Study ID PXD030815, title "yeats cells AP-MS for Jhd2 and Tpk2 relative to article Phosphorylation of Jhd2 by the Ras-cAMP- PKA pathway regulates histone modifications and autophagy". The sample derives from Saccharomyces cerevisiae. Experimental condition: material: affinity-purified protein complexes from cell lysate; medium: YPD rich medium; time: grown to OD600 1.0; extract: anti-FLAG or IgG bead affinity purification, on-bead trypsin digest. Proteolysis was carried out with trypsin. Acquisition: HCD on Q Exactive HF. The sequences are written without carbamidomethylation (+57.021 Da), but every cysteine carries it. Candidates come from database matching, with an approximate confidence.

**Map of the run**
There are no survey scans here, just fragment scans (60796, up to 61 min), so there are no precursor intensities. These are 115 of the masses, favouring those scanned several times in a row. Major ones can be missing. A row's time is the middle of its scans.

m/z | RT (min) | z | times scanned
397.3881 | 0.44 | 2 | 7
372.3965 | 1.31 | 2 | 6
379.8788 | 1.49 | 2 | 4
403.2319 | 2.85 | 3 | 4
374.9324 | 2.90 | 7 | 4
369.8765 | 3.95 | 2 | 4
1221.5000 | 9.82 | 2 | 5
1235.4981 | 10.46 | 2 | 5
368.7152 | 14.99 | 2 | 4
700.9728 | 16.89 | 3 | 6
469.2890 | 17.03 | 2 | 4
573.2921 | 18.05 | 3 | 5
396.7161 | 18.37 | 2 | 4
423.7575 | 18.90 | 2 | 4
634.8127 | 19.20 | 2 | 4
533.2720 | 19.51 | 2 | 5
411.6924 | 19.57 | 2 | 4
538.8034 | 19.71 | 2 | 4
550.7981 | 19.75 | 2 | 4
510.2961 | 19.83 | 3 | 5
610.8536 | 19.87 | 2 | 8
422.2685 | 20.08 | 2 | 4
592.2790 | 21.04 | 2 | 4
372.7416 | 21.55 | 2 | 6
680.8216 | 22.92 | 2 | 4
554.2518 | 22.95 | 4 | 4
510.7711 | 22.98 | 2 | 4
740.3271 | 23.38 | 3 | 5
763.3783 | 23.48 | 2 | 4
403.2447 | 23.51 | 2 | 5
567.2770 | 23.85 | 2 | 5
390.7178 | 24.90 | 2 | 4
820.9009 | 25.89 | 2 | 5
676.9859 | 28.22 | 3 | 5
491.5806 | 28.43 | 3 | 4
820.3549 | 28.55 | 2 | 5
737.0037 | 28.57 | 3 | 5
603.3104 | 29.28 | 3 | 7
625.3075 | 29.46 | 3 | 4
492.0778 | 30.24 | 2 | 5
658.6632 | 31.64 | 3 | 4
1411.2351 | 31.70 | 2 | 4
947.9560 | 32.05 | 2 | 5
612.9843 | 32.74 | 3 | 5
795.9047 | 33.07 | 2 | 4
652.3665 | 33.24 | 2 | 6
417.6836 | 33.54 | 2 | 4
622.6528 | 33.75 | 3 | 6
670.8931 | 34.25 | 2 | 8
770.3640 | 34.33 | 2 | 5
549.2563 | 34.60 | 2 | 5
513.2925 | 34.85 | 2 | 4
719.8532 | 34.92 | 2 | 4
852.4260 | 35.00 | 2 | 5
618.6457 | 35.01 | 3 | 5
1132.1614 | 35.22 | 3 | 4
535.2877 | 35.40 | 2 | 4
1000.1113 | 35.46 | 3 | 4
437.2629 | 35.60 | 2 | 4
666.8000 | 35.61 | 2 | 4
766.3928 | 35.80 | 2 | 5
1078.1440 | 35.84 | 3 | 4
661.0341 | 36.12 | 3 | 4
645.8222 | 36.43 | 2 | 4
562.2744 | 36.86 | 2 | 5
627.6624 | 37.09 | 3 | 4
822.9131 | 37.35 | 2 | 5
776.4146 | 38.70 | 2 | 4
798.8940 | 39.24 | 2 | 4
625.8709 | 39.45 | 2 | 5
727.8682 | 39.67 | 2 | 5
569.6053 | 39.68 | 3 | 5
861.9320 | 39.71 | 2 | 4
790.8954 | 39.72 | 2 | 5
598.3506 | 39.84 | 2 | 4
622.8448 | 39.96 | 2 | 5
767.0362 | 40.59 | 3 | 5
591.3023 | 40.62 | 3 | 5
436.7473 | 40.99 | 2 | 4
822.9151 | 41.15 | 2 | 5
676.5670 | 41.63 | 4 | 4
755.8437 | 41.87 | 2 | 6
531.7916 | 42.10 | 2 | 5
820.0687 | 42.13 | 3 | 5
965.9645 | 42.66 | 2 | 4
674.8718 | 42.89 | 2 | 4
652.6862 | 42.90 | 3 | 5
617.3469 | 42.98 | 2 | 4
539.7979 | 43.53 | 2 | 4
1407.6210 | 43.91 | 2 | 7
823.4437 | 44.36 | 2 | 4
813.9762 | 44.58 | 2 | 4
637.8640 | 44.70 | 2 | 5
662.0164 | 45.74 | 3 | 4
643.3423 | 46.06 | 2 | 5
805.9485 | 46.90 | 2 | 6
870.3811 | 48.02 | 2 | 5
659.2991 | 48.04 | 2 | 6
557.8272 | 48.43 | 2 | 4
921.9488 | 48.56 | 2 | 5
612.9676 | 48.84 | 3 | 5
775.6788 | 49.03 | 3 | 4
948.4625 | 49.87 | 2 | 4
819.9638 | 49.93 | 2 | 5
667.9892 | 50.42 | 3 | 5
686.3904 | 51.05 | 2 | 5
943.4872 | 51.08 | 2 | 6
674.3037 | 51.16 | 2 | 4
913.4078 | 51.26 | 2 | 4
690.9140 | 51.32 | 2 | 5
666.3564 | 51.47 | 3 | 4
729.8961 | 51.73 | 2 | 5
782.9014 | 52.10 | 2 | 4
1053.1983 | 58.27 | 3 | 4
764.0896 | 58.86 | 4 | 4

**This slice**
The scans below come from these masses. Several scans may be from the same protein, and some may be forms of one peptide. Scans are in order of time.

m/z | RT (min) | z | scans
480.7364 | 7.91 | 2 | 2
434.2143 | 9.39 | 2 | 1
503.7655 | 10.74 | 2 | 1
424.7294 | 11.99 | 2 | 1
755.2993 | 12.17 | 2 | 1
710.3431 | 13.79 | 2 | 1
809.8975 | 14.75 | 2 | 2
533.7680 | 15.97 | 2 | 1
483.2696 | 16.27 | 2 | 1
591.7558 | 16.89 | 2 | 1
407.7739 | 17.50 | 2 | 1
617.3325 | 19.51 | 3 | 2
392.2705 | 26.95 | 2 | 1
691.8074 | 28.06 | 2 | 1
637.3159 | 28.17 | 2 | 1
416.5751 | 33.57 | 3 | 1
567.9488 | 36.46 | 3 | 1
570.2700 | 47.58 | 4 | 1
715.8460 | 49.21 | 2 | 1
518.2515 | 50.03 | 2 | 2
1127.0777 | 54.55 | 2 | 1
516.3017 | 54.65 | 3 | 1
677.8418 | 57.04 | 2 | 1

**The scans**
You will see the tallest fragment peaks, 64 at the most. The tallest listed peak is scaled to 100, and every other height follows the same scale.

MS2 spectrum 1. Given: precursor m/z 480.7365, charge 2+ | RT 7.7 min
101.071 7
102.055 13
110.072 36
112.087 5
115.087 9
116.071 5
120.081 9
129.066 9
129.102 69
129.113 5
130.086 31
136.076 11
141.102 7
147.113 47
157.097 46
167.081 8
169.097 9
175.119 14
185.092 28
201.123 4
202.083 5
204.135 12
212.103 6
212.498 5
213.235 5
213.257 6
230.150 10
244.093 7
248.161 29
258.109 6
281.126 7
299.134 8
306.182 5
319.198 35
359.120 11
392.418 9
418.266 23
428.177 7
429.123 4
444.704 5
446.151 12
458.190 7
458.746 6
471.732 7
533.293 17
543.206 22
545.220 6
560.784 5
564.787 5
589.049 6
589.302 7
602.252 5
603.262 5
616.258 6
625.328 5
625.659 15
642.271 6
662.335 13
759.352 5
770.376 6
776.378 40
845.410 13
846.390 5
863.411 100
Peptide: PSNEDVATK (prob. 0.99)
Source protein: Nascent polypeptide-associated complex subunit alpha (EGD2, P38879)
Ion assignments: 863.411: y8, 129.102: y1-H2O, 147.113: y1, 157.097: a2, 776.378: y7, 319.198: y3, 130.086: y1-NH3, 248.161: y2, 185.092: b2, 418.266: y4, 543.206: b5, 533.293: y5, 662.335: y6, 102.055: E immonium, 446.151: int(SNED), 359.120: int(NED), 230.150: y2-H2O, 167.081: b2-H2O, 299.134: b3, 428.177: b4, 471.732: precursor-H2O(2+), 244.093: int(NE), 281.126: b3-H2O, 458.190: int(NEDV), 642.271: b6, 759.352: y7-NH3, 846.390: y8-NH3, 202.083: int(SN), 201.123: y4-NH3(2+)

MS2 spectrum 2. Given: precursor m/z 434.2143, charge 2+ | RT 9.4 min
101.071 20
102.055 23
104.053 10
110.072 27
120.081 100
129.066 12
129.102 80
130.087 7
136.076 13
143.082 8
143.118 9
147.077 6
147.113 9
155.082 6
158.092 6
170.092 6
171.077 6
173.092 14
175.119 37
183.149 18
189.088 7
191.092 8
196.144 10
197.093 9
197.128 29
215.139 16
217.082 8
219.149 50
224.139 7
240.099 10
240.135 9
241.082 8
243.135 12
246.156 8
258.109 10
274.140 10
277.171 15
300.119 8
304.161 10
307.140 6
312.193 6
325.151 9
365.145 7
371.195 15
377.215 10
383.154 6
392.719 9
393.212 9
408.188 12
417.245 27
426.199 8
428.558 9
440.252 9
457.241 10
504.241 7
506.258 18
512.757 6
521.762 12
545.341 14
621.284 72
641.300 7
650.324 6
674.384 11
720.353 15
Peptide: FVDETTR (prob. 0.98)
Source protein: Phosphatidylinositol transfer protein SFH5 (SFH5, P47008)
Ion assignments: 120.081: F immonium, 621.284: y5, 219.149: a2, 175.119: y1, 102.055: E immonium, 506.258: y4, 720.353: y6, 377.215: y3, 158.092: y1-NH3
Probably co-isolated: QLEEQEKLER (3+), giving 304.161: y2, 371.195: b3, 417.245: y3, 545.341: y4, 674.384: y5

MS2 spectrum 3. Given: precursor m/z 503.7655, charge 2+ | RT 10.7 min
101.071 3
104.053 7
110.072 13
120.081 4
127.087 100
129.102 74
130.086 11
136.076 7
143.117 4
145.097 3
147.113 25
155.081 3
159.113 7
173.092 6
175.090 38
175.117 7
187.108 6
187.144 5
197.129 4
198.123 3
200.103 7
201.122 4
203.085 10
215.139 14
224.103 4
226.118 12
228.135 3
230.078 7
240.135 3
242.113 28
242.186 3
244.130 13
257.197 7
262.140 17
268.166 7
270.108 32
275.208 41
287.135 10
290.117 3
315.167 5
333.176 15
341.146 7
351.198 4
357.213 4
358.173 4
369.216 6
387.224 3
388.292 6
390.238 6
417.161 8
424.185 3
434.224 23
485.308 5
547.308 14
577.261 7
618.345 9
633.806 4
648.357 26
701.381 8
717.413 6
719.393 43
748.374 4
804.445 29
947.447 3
Peptide: unidentified

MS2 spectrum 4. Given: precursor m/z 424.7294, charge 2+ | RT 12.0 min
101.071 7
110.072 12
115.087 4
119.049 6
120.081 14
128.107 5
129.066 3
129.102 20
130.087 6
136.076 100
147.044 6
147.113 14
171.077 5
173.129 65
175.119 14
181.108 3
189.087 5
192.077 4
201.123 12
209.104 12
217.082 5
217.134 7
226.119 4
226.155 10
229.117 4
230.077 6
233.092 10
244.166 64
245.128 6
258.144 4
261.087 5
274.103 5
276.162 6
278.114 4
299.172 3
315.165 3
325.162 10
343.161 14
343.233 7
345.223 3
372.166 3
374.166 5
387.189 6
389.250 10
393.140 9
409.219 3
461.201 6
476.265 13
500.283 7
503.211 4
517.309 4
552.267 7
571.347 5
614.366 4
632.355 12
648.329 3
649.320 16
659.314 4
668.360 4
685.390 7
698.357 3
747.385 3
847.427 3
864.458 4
Peptide: YNDIVPK (prob. 0.99)
Source protein: Peptidyl-prolyl cis-trans isomerase (CPR1, P14832) (or a close relative)
Ion assignments: 136.076: Y immonium, 244.166: y2, 129.102: y1-H2O, 147.113: y1, 343.161: int(NDI), 226.155: y2-H2O, 393.140: b3, 343.233: y3, 685.390: y6, 130.087: y1-NH3, 261.087: b2-NH3, 571.347: y5, 278.114: b2, 668.360: y6-NH3

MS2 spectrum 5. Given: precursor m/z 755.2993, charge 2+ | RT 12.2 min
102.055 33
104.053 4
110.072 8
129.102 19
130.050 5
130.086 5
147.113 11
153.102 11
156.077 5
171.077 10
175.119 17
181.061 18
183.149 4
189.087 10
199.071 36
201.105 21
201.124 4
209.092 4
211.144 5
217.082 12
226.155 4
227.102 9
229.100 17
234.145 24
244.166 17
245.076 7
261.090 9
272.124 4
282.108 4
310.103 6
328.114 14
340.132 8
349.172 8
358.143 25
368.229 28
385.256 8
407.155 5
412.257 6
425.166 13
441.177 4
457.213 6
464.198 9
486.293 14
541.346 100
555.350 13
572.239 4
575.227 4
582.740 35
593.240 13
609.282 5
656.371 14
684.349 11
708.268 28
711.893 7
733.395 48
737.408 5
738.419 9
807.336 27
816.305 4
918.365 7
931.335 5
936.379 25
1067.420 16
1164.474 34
Peptide: ESEPMEVDEDDSK (prob. 0.99)
Source protein: Heat shock protein STI1 (STI1, P15705)
Ion assignments: 199.071: b2-H2O, 582.740: y10(2+), 1164.474: y10, 102.055: a1, 708.268: y6, 807.336: y7, 358.143: int(EPM), 936.379: y8, 234.145: y2, 201.105: int(PM-CO), 129.102: y1-H2O, 229.100: int(PM), 1067.420: y9, 328.114: b3-H2O, 425.166: b4-H2O, 593.240: y5, 217.082: b2, 147.113: y1, 189.087: a2, 261.090: int(ME), 464.198: y4, 227.102: int(EP), 349.172: y3, 340.132: int(EPM-H2O), 245.076: int(DE), 918.365: y8-H2O, 457.213: int(PMEV), 130.086: y1-NH3, 104.053: M immonium, 572.239: int(PMEVD), 209.092: int(EP-H2O), 575.227: y5-H2O

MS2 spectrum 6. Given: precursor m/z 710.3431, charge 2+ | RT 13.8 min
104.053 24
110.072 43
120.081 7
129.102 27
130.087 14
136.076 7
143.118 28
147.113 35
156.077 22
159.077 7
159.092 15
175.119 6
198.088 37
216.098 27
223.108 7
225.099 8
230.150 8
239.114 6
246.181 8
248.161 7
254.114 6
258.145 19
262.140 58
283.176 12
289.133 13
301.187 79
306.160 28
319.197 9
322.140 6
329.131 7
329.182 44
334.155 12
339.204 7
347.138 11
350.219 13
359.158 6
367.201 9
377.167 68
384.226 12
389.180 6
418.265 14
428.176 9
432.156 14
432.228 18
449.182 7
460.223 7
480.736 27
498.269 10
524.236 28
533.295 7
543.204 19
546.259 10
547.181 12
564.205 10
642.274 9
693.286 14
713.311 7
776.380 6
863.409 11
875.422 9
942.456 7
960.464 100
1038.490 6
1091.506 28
Relative to scan 1, the neutral mass is about 459.21 Da heavier. Recurring here: scan 1's y1, y2, y3, y4, y5, y7 and y8.
Peptide: ASGIMPSNEDVATK (prob. 0.99)
Source protein: Nascent polypeptide-associated complex subunit alpha (EGD2, P38879)
Ion assignments: 960.464: y9, 301.187: y3-H2O, 329.182: b4, 198.088: b3-H2O, 147.113: y1, 1091.506: y10, 480.736: y9(2+), 129.102: y1-H2O, 216.098: b3, 104.053: M immonium, 258.145: int(SGI), 543.204: int(PSNED), 432.228: a5, 418.265: y4, 130.087: y1-NH3, 863.409: y8, 546.259: y10(2+), 319.197: y3, 642.274: int(PSNEDV), 428.176: int(PSNE), 230.150: y2-H2O, 460.223: b5, 533.295: y5, 942.456: y9-H2O, 248.161: y2, 159.077: b2, 776.380: y7

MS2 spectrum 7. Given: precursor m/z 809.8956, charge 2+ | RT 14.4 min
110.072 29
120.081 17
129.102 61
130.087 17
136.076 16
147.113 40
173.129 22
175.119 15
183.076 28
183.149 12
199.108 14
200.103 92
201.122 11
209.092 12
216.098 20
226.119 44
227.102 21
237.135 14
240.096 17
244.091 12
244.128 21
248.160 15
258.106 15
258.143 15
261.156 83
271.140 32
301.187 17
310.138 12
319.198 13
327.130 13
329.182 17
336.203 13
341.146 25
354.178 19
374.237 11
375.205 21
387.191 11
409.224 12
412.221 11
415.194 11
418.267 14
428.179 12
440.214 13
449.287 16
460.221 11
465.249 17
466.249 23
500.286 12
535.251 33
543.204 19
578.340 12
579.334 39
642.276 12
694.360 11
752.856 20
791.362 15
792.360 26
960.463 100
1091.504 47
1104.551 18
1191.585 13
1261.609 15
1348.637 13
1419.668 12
Relative to scan 6, this peptide measures about 199.10 Da heavier. Recurring here: scan 6's y1, y2, y3, y4, y9 and y10. Moved by the same mass: scan 6's b3 to 415.194 (b5 here).
Peptide: AQASGIMPSNEDVATK (prob. 0.90)
Source protein: Nascent polypeptide-associated complex subunit alpha (EGD2, P38879)
Ion assignments: 960.463: y9, 200.103: b2, 129.102: y1-H2O, 1091.504: y10, 147.113: y1, 271.140: b3, 183.076: b2-NH3, 341.146: b4-NH3, 216.098: int(ASG), 543.204: int(PSNED), 301.187: y3-H2O, 329.182: int(ASGI), 130.087: y1-NH3, 248.160: y2, 258.143: int(SGI), 1261.609: y12, 418.267: y4, 319.198: y3, 1348.637: y13, 642.276: int(PSNEDV), 1419.668: y14, 428.179: int(PSNE), 387.191: int(DVAT), 415.194: b5

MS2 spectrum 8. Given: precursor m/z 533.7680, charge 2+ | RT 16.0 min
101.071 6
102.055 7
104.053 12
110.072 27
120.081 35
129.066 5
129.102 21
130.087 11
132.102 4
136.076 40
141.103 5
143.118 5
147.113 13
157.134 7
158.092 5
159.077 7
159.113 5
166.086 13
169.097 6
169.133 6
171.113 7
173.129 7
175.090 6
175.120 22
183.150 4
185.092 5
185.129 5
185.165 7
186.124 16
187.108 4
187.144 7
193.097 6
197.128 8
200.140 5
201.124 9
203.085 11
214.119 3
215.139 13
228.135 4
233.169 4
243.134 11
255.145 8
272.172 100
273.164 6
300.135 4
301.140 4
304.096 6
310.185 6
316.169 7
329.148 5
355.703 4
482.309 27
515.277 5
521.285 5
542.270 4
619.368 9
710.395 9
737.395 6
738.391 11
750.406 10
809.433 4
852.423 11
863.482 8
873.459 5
Peptide: AGEQRPVYF (prob. 0.70)
Source protein: Polyol phosphate phosphatase PYP1 (PYP1, P53981), if the peptide is right
Ion assignments: 136.076: Y immonium, 120.081: F immonium, 166.086: y1, 738.391: b7, 710.395: a7, 102.055: E immonium, 101.071: a2, 129.066: b2, 329.148: y2, 542.270: b5, 809.433: y6

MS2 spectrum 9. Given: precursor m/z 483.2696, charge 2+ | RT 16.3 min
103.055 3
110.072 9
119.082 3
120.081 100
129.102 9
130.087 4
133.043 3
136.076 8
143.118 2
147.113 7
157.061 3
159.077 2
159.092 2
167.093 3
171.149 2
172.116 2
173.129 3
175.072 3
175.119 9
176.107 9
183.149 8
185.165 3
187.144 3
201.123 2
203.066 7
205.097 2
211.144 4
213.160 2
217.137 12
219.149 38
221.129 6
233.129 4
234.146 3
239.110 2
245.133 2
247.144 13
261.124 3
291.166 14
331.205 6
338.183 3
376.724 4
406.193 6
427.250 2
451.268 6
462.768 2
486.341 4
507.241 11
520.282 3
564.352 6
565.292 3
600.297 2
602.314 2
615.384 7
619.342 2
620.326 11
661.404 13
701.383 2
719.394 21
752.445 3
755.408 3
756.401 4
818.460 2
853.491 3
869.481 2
Peptide: FVVLTDGSK (prob. 0.99)
Source protein: Phosphatidylinositol transfer protein SFH5 (SFH5, P47008)
Ion assignments: 120.081: F immonium, 219.149: a2, 719.394: y7, 291.166: y3, 247.144: b2, 507.241: y5, 620.326: y6, 129.102: y1-H2O, 147.113: y1, 406.193: y4, 130.087: y1-NH3, 185.165: int(VL-CO), 234.146: y2, 213.160: int(VL), 818.460: y8, 602.314: y6-H2O, 701.383: y7-H2O

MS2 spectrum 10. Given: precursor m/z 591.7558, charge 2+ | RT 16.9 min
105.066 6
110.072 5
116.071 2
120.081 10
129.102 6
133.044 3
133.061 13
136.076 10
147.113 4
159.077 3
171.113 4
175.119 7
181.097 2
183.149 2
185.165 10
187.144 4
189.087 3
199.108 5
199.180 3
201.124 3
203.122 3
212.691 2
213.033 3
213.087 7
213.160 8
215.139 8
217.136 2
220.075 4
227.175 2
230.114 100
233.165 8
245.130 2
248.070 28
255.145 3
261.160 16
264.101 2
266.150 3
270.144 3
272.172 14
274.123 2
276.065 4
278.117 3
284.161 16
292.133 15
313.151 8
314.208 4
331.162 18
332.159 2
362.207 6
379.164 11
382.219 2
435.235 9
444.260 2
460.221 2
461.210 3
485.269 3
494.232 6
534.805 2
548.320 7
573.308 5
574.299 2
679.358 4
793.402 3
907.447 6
Peptide: DCNNMLYPR (prob. 0.99)
Source protein: DNA-directed RNA polymerase II subunit RPB9 (RPB9, P27999)
Ion assignments: 248.070: a2, 272.172: y2, 136.076: Y immonium, 435.235: y3, 175.119: y1, 548.320: y4, 907.447: y7, 679.358: y5, 276.065: b2, 133.044: C(cam) immonium, 255.145: y2-NH3, 266.150: y4-NH3(2+), 793.402: y6

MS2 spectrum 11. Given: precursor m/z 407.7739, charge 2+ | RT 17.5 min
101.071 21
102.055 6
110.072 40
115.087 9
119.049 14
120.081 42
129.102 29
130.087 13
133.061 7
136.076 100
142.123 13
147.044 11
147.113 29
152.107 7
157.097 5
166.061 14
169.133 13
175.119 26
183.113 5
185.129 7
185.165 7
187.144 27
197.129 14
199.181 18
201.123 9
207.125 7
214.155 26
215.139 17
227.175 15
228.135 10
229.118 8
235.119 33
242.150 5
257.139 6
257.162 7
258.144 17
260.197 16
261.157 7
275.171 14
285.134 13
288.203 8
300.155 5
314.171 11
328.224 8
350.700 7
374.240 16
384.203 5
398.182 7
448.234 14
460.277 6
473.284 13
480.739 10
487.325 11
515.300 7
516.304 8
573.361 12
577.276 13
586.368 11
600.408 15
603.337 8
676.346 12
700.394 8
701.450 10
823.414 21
Peptide: TLLLNIK (prob. 0.98)
Source protein: Uncharacterized protein YNR068C (YNR068C, P53754)
Ion assignments: 129.102: y1-H2O, 147.113: y1, 187.144: a2, 215.139: b2, 374.240: y3, 260.197: y2, 600.408: y5, 197.129: b2-H2O, 130.087: y1-NH3, 487.325: y4, 328.224: b3

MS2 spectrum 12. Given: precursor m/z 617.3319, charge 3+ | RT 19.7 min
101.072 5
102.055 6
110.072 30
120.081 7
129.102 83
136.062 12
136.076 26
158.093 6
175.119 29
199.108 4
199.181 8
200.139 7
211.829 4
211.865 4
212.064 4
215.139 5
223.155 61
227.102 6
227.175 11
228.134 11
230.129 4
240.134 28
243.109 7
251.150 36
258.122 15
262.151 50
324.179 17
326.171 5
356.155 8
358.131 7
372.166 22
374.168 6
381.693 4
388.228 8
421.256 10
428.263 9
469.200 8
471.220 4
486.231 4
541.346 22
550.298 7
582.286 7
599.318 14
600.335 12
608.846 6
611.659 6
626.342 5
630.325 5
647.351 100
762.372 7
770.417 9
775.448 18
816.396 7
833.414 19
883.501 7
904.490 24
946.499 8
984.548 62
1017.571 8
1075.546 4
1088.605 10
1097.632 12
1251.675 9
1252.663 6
Peptide: KDNQIYAIEKPEVFR (prob. 0.99)
Source protein: Nascent polypeptide-associated complex subunit alpha (EGD2, P38879)
Ion assignments: 647.351: y5, 175.119: y1, 136.076: Y immonium, 904.490: y7, 833.414: b7, 775.448: y6, 324.179: y5(2+), 599.318: b5, 421.256: y3, 1088.605: y9, 1251.675: y10, 388.228: y6(2+), 1017.571: y8, 946.499: b8, 469.200: b4-NH3, 550.298: y4, 762.372: b6, 582.286: b5-NH3, 120.081: F immonium, 816.396: b7-NH3, 227.102: b2-NH3, 102.055: E immonium, 158.093: y1-NH3, 611.659: precursor-NH3(3+), 101.072: Q immonium, 326.171: int(PEV), 626.342: y10(2+), 630.325: y5-NH3, 486.231: b4, 381.693: b6(2+), 1075.546: b9, 471.220: int(DNQI)

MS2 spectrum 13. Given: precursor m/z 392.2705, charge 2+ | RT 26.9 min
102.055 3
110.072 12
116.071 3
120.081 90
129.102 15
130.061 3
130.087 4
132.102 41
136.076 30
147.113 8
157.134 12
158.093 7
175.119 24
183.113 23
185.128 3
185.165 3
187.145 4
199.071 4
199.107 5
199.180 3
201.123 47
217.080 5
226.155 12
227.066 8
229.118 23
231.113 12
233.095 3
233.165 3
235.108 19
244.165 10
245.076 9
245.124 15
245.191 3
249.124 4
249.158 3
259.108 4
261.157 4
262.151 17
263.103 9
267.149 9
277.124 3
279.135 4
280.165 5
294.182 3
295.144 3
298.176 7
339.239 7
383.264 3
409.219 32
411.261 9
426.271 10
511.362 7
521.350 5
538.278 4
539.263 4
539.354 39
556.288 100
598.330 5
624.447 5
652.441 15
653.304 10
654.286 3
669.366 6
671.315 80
Peptide: not identified

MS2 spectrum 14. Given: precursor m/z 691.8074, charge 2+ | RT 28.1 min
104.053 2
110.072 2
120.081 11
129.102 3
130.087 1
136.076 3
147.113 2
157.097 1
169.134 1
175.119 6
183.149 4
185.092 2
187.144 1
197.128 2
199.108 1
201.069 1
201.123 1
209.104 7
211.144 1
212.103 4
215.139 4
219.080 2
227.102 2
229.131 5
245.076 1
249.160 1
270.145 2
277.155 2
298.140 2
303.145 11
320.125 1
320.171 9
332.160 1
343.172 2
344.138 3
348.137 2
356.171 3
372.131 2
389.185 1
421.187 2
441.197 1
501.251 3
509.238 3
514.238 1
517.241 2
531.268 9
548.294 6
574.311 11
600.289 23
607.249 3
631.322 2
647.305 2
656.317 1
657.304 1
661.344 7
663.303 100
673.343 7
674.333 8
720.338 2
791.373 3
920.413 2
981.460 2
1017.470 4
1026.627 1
Peptide: MSFPEAIADCNK (prob. 0.90)
Source protein: Heat shock protein STI1 (STI1, P15705)
Ion assignments: 120.081: F immonium, 1017.470: y9, 129.102: y1-H2O, 607.249: y5, 509.238: y9(2+), 791.373: y7, 147.113: y1, 348.137: b3-H2O, 720.338: y6, 920.413: y8, 421.187: y3, 104.053: M immonium, 219.080: b2, 201.069: b2-H2O, 130.087: y1-NH3

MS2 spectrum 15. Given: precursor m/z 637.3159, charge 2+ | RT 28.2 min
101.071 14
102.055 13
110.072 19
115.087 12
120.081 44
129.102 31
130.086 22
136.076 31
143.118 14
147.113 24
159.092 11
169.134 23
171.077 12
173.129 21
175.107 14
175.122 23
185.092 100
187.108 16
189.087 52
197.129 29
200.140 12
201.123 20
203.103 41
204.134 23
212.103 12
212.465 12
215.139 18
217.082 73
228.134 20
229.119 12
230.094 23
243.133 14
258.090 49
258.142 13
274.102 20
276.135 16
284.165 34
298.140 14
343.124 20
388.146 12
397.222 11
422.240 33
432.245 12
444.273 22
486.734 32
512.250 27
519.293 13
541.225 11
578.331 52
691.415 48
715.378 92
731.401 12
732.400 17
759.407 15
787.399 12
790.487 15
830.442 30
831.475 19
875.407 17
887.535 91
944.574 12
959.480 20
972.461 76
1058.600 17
Peptide: TTVPCPWLDGK (prob. 0.99)
Source protein: Peptidyl-prolyl cis-trans isomerase (CPR1, P14832) (or a close relative)
Ion assignments: 185.092: b2-H2O, 715.378: y6, 972.461: y8, 203.103: b2, 486.734: y8(2+), 129.102: y1-H2O, 512.250: int(PWLD), 147.113: y1, 204.134: y2, 130.086: y1-NH3, 875.407: y7, 187.108: y2-NH3, 175.107: a2, 432.245: y4, 541.225: int(PCPW), 397.222: int(PWL), 159.092: W immonium

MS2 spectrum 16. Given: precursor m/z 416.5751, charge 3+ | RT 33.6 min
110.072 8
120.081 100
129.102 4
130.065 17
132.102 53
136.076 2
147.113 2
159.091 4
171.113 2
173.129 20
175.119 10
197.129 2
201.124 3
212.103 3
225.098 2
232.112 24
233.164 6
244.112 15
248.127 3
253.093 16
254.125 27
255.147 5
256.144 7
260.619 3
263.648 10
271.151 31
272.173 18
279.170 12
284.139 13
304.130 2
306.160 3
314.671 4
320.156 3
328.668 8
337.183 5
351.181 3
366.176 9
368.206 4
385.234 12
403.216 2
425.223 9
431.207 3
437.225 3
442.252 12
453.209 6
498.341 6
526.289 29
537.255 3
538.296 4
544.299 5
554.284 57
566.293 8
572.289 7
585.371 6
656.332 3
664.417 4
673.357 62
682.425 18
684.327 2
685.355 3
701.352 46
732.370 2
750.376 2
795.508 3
Peptide: SIDHLPSLLPR (prob. 0.98)
Source protein: Saccharopine dehydrogenase [NAD(+), L-lysine-forming] (LYS1, P38998)
Ion assignments: 173.129: a2, 272.173: y2, 682.425: y6, 175.119: y1, 566.293: b5, 110.072: H immonium, 453.209: b4, 585.371: y5, 498.341: y4, 255.147: y2-NH3, 664.417: y6-H2O, 538.296: a5, 795.508: y7, 201.124: b2, 750.376: b7, 732.370: b7-H2O

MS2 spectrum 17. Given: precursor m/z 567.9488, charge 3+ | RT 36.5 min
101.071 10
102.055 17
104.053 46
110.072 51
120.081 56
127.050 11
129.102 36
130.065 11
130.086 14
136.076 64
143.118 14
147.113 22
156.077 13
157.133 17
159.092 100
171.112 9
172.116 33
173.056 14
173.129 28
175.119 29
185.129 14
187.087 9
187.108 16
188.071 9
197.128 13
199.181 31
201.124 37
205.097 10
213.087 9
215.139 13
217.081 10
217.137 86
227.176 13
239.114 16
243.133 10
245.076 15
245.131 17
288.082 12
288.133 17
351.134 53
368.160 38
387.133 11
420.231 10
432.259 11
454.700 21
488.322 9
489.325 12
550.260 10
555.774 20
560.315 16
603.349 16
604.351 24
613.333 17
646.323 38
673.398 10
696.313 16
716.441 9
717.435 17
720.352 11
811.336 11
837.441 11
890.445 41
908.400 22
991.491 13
Peptide: MLESIHTPFPECIK (prob. 0.90)
Source protein: Polyol phosphate phosphatase PYP1 (PYP1, P53981)
Ion assignments: 217.137: a2, 120.081: F immonium, 110.072: H immonium, 104.053: M immonium, 890.445: y7, 646.323: y5, 129.102: y1-H2O, 147.113: y1, 555.774: y9-H2O(2+), 245.131: b2, 102.055: E immonium, 130.086: y1-NH3, 991.491: y8, 387.133: int(PEC), 720.352: y12-H2O(2+), 420.231: y3

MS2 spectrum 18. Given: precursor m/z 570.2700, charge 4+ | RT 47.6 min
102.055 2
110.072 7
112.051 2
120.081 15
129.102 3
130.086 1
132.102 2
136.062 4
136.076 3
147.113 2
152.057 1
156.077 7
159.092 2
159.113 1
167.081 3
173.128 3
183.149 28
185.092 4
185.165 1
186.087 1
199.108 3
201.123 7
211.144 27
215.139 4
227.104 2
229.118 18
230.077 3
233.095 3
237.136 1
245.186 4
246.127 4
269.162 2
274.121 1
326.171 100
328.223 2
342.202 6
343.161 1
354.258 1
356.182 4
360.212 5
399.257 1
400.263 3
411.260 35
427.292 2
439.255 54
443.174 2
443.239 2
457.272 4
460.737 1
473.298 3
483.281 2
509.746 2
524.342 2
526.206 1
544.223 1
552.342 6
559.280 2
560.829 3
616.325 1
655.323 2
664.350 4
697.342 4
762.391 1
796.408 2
Peptide: EMPETDTFPLVHEHIQFAH (prob. 0.45)
Source protein: Saccharopine dehydrogenase [NAD(+), L-lysine-forming] (LYS1, P38998), if the peptide is right
Ion assignments: 120.081: F immonium, 110.072: H immonium, 156.077: y1, 664.350: y11(2+), 233.095: a2, 509.746: y8(2+), 559.280: y9(2+), 443.239: y11(3+), 102.055: a1

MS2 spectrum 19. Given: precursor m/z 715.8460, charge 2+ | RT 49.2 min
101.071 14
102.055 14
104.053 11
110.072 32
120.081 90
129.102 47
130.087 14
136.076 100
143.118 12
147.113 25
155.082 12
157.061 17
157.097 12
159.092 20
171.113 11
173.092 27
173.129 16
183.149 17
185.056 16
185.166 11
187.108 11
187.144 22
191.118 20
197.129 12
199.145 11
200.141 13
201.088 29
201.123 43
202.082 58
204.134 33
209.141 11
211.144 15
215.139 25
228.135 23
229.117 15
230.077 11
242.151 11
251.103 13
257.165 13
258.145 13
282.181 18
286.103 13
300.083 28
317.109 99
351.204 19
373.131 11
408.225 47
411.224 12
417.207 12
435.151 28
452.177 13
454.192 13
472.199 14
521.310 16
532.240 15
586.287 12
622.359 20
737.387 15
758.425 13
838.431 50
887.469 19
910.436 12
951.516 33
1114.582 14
Peptide: SNDYLTDTLGFGK (prob. 0.99)
Source protein: Polyol phosphate phosphatase PYP1 (PYP1, P53981)
Ion assignments: 136.076: Y immonium, 317.109: b3, 120.081: F immonium, 202.082: b2, 838.431: y8, 129.102: y1-H2O, 408.225: y4, 951.516: y9, 204.134: y2, 300.083: b3-NH3, 215.139: int(LT), 147.113: y1, 187.144: int(LT-CO), 622.359: y6, 351.204: y3, 521.310: y5, 185.056: b2-NH3, 737.387: y7, 130.087: y1-NH3, 1114.582: y10, 197.129: int(LT-H2O), 143.118: int(LG-CO), 171.113: int(LG), 230.077: int(ND), 187.108: y2-NH3

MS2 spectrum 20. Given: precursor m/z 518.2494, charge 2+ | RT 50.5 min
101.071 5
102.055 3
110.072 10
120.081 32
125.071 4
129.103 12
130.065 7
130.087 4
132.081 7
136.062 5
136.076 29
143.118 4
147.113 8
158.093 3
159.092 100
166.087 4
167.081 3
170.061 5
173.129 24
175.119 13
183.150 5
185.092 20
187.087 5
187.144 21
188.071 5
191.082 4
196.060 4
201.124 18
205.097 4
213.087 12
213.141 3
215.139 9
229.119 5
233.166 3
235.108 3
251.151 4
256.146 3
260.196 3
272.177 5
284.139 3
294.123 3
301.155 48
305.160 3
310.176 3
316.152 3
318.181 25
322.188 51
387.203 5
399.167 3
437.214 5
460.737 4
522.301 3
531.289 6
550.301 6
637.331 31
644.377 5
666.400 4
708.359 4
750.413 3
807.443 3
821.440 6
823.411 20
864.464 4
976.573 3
Peptide: DPWSIDFR (prob. 0.99)
Source protein: Mediator of RNA polymerase II transcription subunit 20 (SRB2, P34162)
Ion assignments: 159.092: W immonium, 322.188: y2, 120.081: F immonium, 637.331: y5, 173.129: int(SI-CO), 185.092: a2, 823.411: y6, 201.124: int(SI), 175.119: y1, 213.087: b2, 550.301: y4, 229.119: int(ID), 437.214: y3, 387.203: int(WSI), 460.737: y7(2+), 256.146: int(PW-CO), 158.093: y1-NH3, 284.139: int(PW), 399.167: b3, 316.152: int(SID), 305.160: y2-NH3

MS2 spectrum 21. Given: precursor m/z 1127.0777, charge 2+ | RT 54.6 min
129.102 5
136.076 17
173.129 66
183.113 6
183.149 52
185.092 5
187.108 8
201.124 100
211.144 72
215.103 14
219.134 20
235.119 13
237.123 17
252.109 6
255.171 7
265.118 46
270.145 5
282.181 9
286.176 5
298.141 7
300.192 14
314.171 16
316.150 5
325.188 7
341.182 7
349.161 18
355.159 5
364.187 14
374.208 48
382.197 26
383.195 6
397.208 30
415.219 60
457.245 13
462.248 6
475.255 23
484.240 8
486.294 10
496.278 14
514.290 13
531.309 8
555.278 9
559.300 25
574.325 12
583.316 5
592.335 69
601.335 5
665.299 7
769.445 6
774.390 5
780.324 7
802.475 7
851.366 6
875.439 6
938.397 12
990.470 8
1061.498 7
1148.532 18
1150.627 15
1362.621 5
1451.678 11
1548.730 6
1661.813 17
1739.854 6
Peptide: TVVDVSADTTNPHNPIPIYTV (prob. 0.99)
Source protein: Saccharopine dehydrogenase [NAD(+), L-lysine-forming] (LYS1, P38998)
Ion assignments: 201.124: b2, 211.144: int(PI), 592.335: y5, 173.129: a2, 415.219: b4, 183.149: int(PI-CO), 374.208: int(PIY), 265.118: int(YT), 397.208: b4-H2O, 382.197: y3, 559.300: int(PHNPI), 475.255: int(PIYT), 219.134: y2, 349.161: int(NPH), 1661.813: b16, 237.123: int(YT-CO), 136.076: Y immonium, 314.171: int(VVD), 1150.627: y10, 496.278: b5-H2O, 300.192: b3, 215.103: int(VD), 364.187: y3-H2O, 235.119: int(PH), 514.290: b5, 574.325: y5-H2O, 1451.678: b14, 486.294: a5, 282.181: b3-H2O, 187.108: int(VS), 325.188: int(NPI), 802.475: y7, 462.248: int(HNPI), 1739.854: y16, 252.109: int(HN), 1548.730: b15, 183.113: b2-H2O

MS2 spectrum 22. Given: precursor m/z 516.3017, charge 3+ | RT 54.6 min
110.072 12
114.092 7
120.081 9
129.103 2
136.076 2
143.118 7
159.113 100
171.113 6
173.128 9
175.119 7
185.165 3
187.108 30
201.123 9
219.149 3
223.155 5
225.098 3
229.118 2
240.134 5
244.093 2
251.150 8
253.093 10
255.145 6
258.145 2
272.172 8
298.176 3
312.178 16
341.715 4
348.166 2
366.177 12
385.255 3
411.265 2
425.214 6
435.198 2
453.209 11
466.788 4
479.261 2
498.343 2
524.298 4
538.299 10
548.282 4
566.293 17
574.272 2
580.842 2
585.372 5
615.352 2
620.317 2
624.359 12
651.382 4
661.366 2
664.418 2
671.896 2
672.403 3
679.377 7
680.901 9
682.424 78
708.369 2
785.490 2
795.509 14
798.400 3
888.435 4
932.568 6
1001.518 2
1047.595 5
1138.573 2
Compared with scan 16, this peptide measures about 299.18 Da heavier. The peaks in common include scan 16's y1, y2, y4, y5, y6 and y7.
Peptide: SVISIDHLPSLLPR (prob. 0.99)
Source protein: Saccharopine dehydrogenase [NAD(+), L-lysine-forming] (LYS1, P38998)
Ion assignments: 159.113: a2, 682.424: y6, 187.108: b2, 795.509: y7, 366.177: int(IDH), 624.359: y11(2+), 110.072: H immonium, 453.209: int(SIDH), 253.093: int(DH), 680.901: y12(2+), 201.123: int(IS), 173.128: int(IS-CO), 272.172: y2, 251.150: int(HL), 175.119: y1, 932.568: y8, 255.145: y2-NH3, 585.372: y5, 223.155: int(HL-CO), 1047.595: y9, 466.788: y8(2+), 524.298: y9(2+), 341.715: y6(2+), 225.098: int(DH-CO), 385.255: y3, 672.403: y12-H2O(2+) 13C, 298.176: int(LPS), 580.842: y10(2+), 479.261: int(IDHL), 498.343: y4, 664.418: y6-H2O, 615.352: y11-H2O(2+), 671.896: y12-H2O(2+), 229.118: int(ID)

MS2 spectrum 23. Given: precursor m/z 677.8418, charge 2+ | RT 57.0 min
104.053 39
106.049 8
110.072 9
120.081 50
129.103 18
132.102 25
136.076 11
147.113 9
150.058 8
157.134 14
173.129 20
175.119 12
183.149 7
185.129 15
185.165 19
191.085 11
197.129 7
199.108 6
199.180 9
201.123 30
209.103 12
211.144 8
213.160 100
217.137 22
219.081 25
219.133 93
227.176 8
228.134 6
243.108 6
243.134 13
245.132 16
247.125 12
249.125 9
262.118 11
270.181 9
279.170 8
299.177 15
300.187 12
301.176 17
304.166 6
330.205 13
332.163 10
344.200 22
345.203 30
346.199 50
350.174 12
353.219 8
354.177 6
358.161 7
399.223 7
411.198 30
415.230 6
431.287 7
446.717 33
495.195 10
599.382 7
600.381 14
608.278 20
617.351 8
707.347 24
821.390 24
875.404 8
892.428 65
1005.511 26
Peptide: AHNGDLVNAIMSL (prob. 0.99)
Source protein: Nascent polypeptide-associated complex subunit alpha (EGD2, P38879)
Ion assignments: 213.160: int(LV), 219.133: y2, 892.428: b9, 104.053: M immonium, 446.717: b9(2+), 201.123: y2-H2O, 411.198: b8(2+), 1005.511: b10, 219.081: int(MS), 132.102: y1, 821.390: b8, 707.347: b7, 217.137: int(IM-CO), 608.278: b6, 185.165: int(LV-CO), 245.132: int(IM), 185.129: int(AI), 157.134: int(AI-CO), 209.103: b2, 350.174: y3, 191.085: int(MS-CO), 332.163: y3-H2O, 495.195: b5, 110.072: H immonium, 875.404: b9-NH3, 354.177: b7(2+)

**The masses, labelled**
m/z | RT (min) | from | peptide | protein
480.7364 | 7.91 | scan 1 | PSNEDVATK | EGD2
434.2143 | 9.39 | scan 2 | FVDETTR | SFH5
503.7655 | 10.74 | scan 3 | unlabelled | -
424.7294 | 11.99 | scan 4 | YNDIVPK | CPR1 (or a close relative)
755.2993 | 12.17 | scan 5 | ESEPMEVDEDDSK | STI1
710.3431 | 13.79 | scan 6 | ASGIMPSNEDVATK | EGD2
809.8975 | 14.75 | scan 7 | AQASGIMPSNEDVATK | EGD2
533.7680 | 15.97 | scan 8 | AGEQRPVYF (uncertain) | PYP1, if the peptide is right
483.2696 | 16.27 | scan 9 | FVVLTDGSK | SFH5
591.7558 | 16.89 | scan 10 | DCNNMLYPR | RPB9
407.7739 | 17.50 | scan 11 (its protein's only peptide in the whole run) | TLLLNIK | YNR068C (rests on one peptide)
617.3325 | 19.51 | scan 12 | KDNQIYAIEKPEVFR | EGD2
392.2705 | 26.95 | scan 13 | unlabelled | -
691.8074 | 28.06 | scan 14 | MSFPEAIADCNK | STI1
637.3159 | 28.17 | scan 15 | TTVPCPWLDGK | CPR1 (or a close relative)
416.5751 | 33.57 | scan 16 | SIDHLPSLLPR | LYS1
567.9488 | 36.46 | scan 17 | MLESIHTPFPECIK | PYP1
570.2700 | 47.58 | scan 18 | EMPETDTFPLVHEHIQFAH (only a guess) | LYS1, if the peptide is right
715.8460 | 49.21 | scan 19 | SNDYLTDTLGFGK | PYP1
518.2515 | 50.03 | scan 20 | DPWSIDFR | SRB2
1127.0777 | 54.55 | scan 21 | TVVDVSADTTNPHNPIPIYTV | LYS1
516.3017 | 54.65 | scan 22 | SVISIDHLPSLLPR | LYS1
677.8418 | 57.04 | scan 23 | AHNGDLVNAIMSL | EGD2

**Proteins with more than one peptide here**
- Scans 1, 6, 7, 12 and 23: 5 peptides of Nascent polypeptide-associated complex subunit alpha (EGD2, P38879). These scans cover residues 43-57, 85-100 and 160-172 of its 174 residues.
- Scans 2 and 9: 2 peptides of Phosphatidylinositol transfer protein SFH5 (SFH5, P47008). These scans cover residues 228-234 and 237-245 of its 294 residues.
- Scans 4 and 15: 2 peptides of Peptidyl-prolyl cis-trans isomerase (CPR1, P14832). These scans cover residues 23-29 and 113-123 of its 162 residues. Each could also come from a close relative.
- Scans 5 and 14: 2 peptides of Heat shock protein STI1 (STI1, P15705). These scans cover residues 247-259 and 444-455 of its 589 residues.
- Scans 16, 21 and 22: 3 peptides of Saccharopine dehydrogenase [NAD(+), L-lysine-forming] (LYS1, P38998). These scans cover residues 274-294 and 314-327 of its 373 residues. Scan 18 may belong here too.
- Scans 17 and 19: 2 peptides of Polyol phosphate phosphatase PYP1 (PYP1, P53981). These scans cover residues 19-31 and 55-68 of its 241 residues. Scan 8 may belong here too.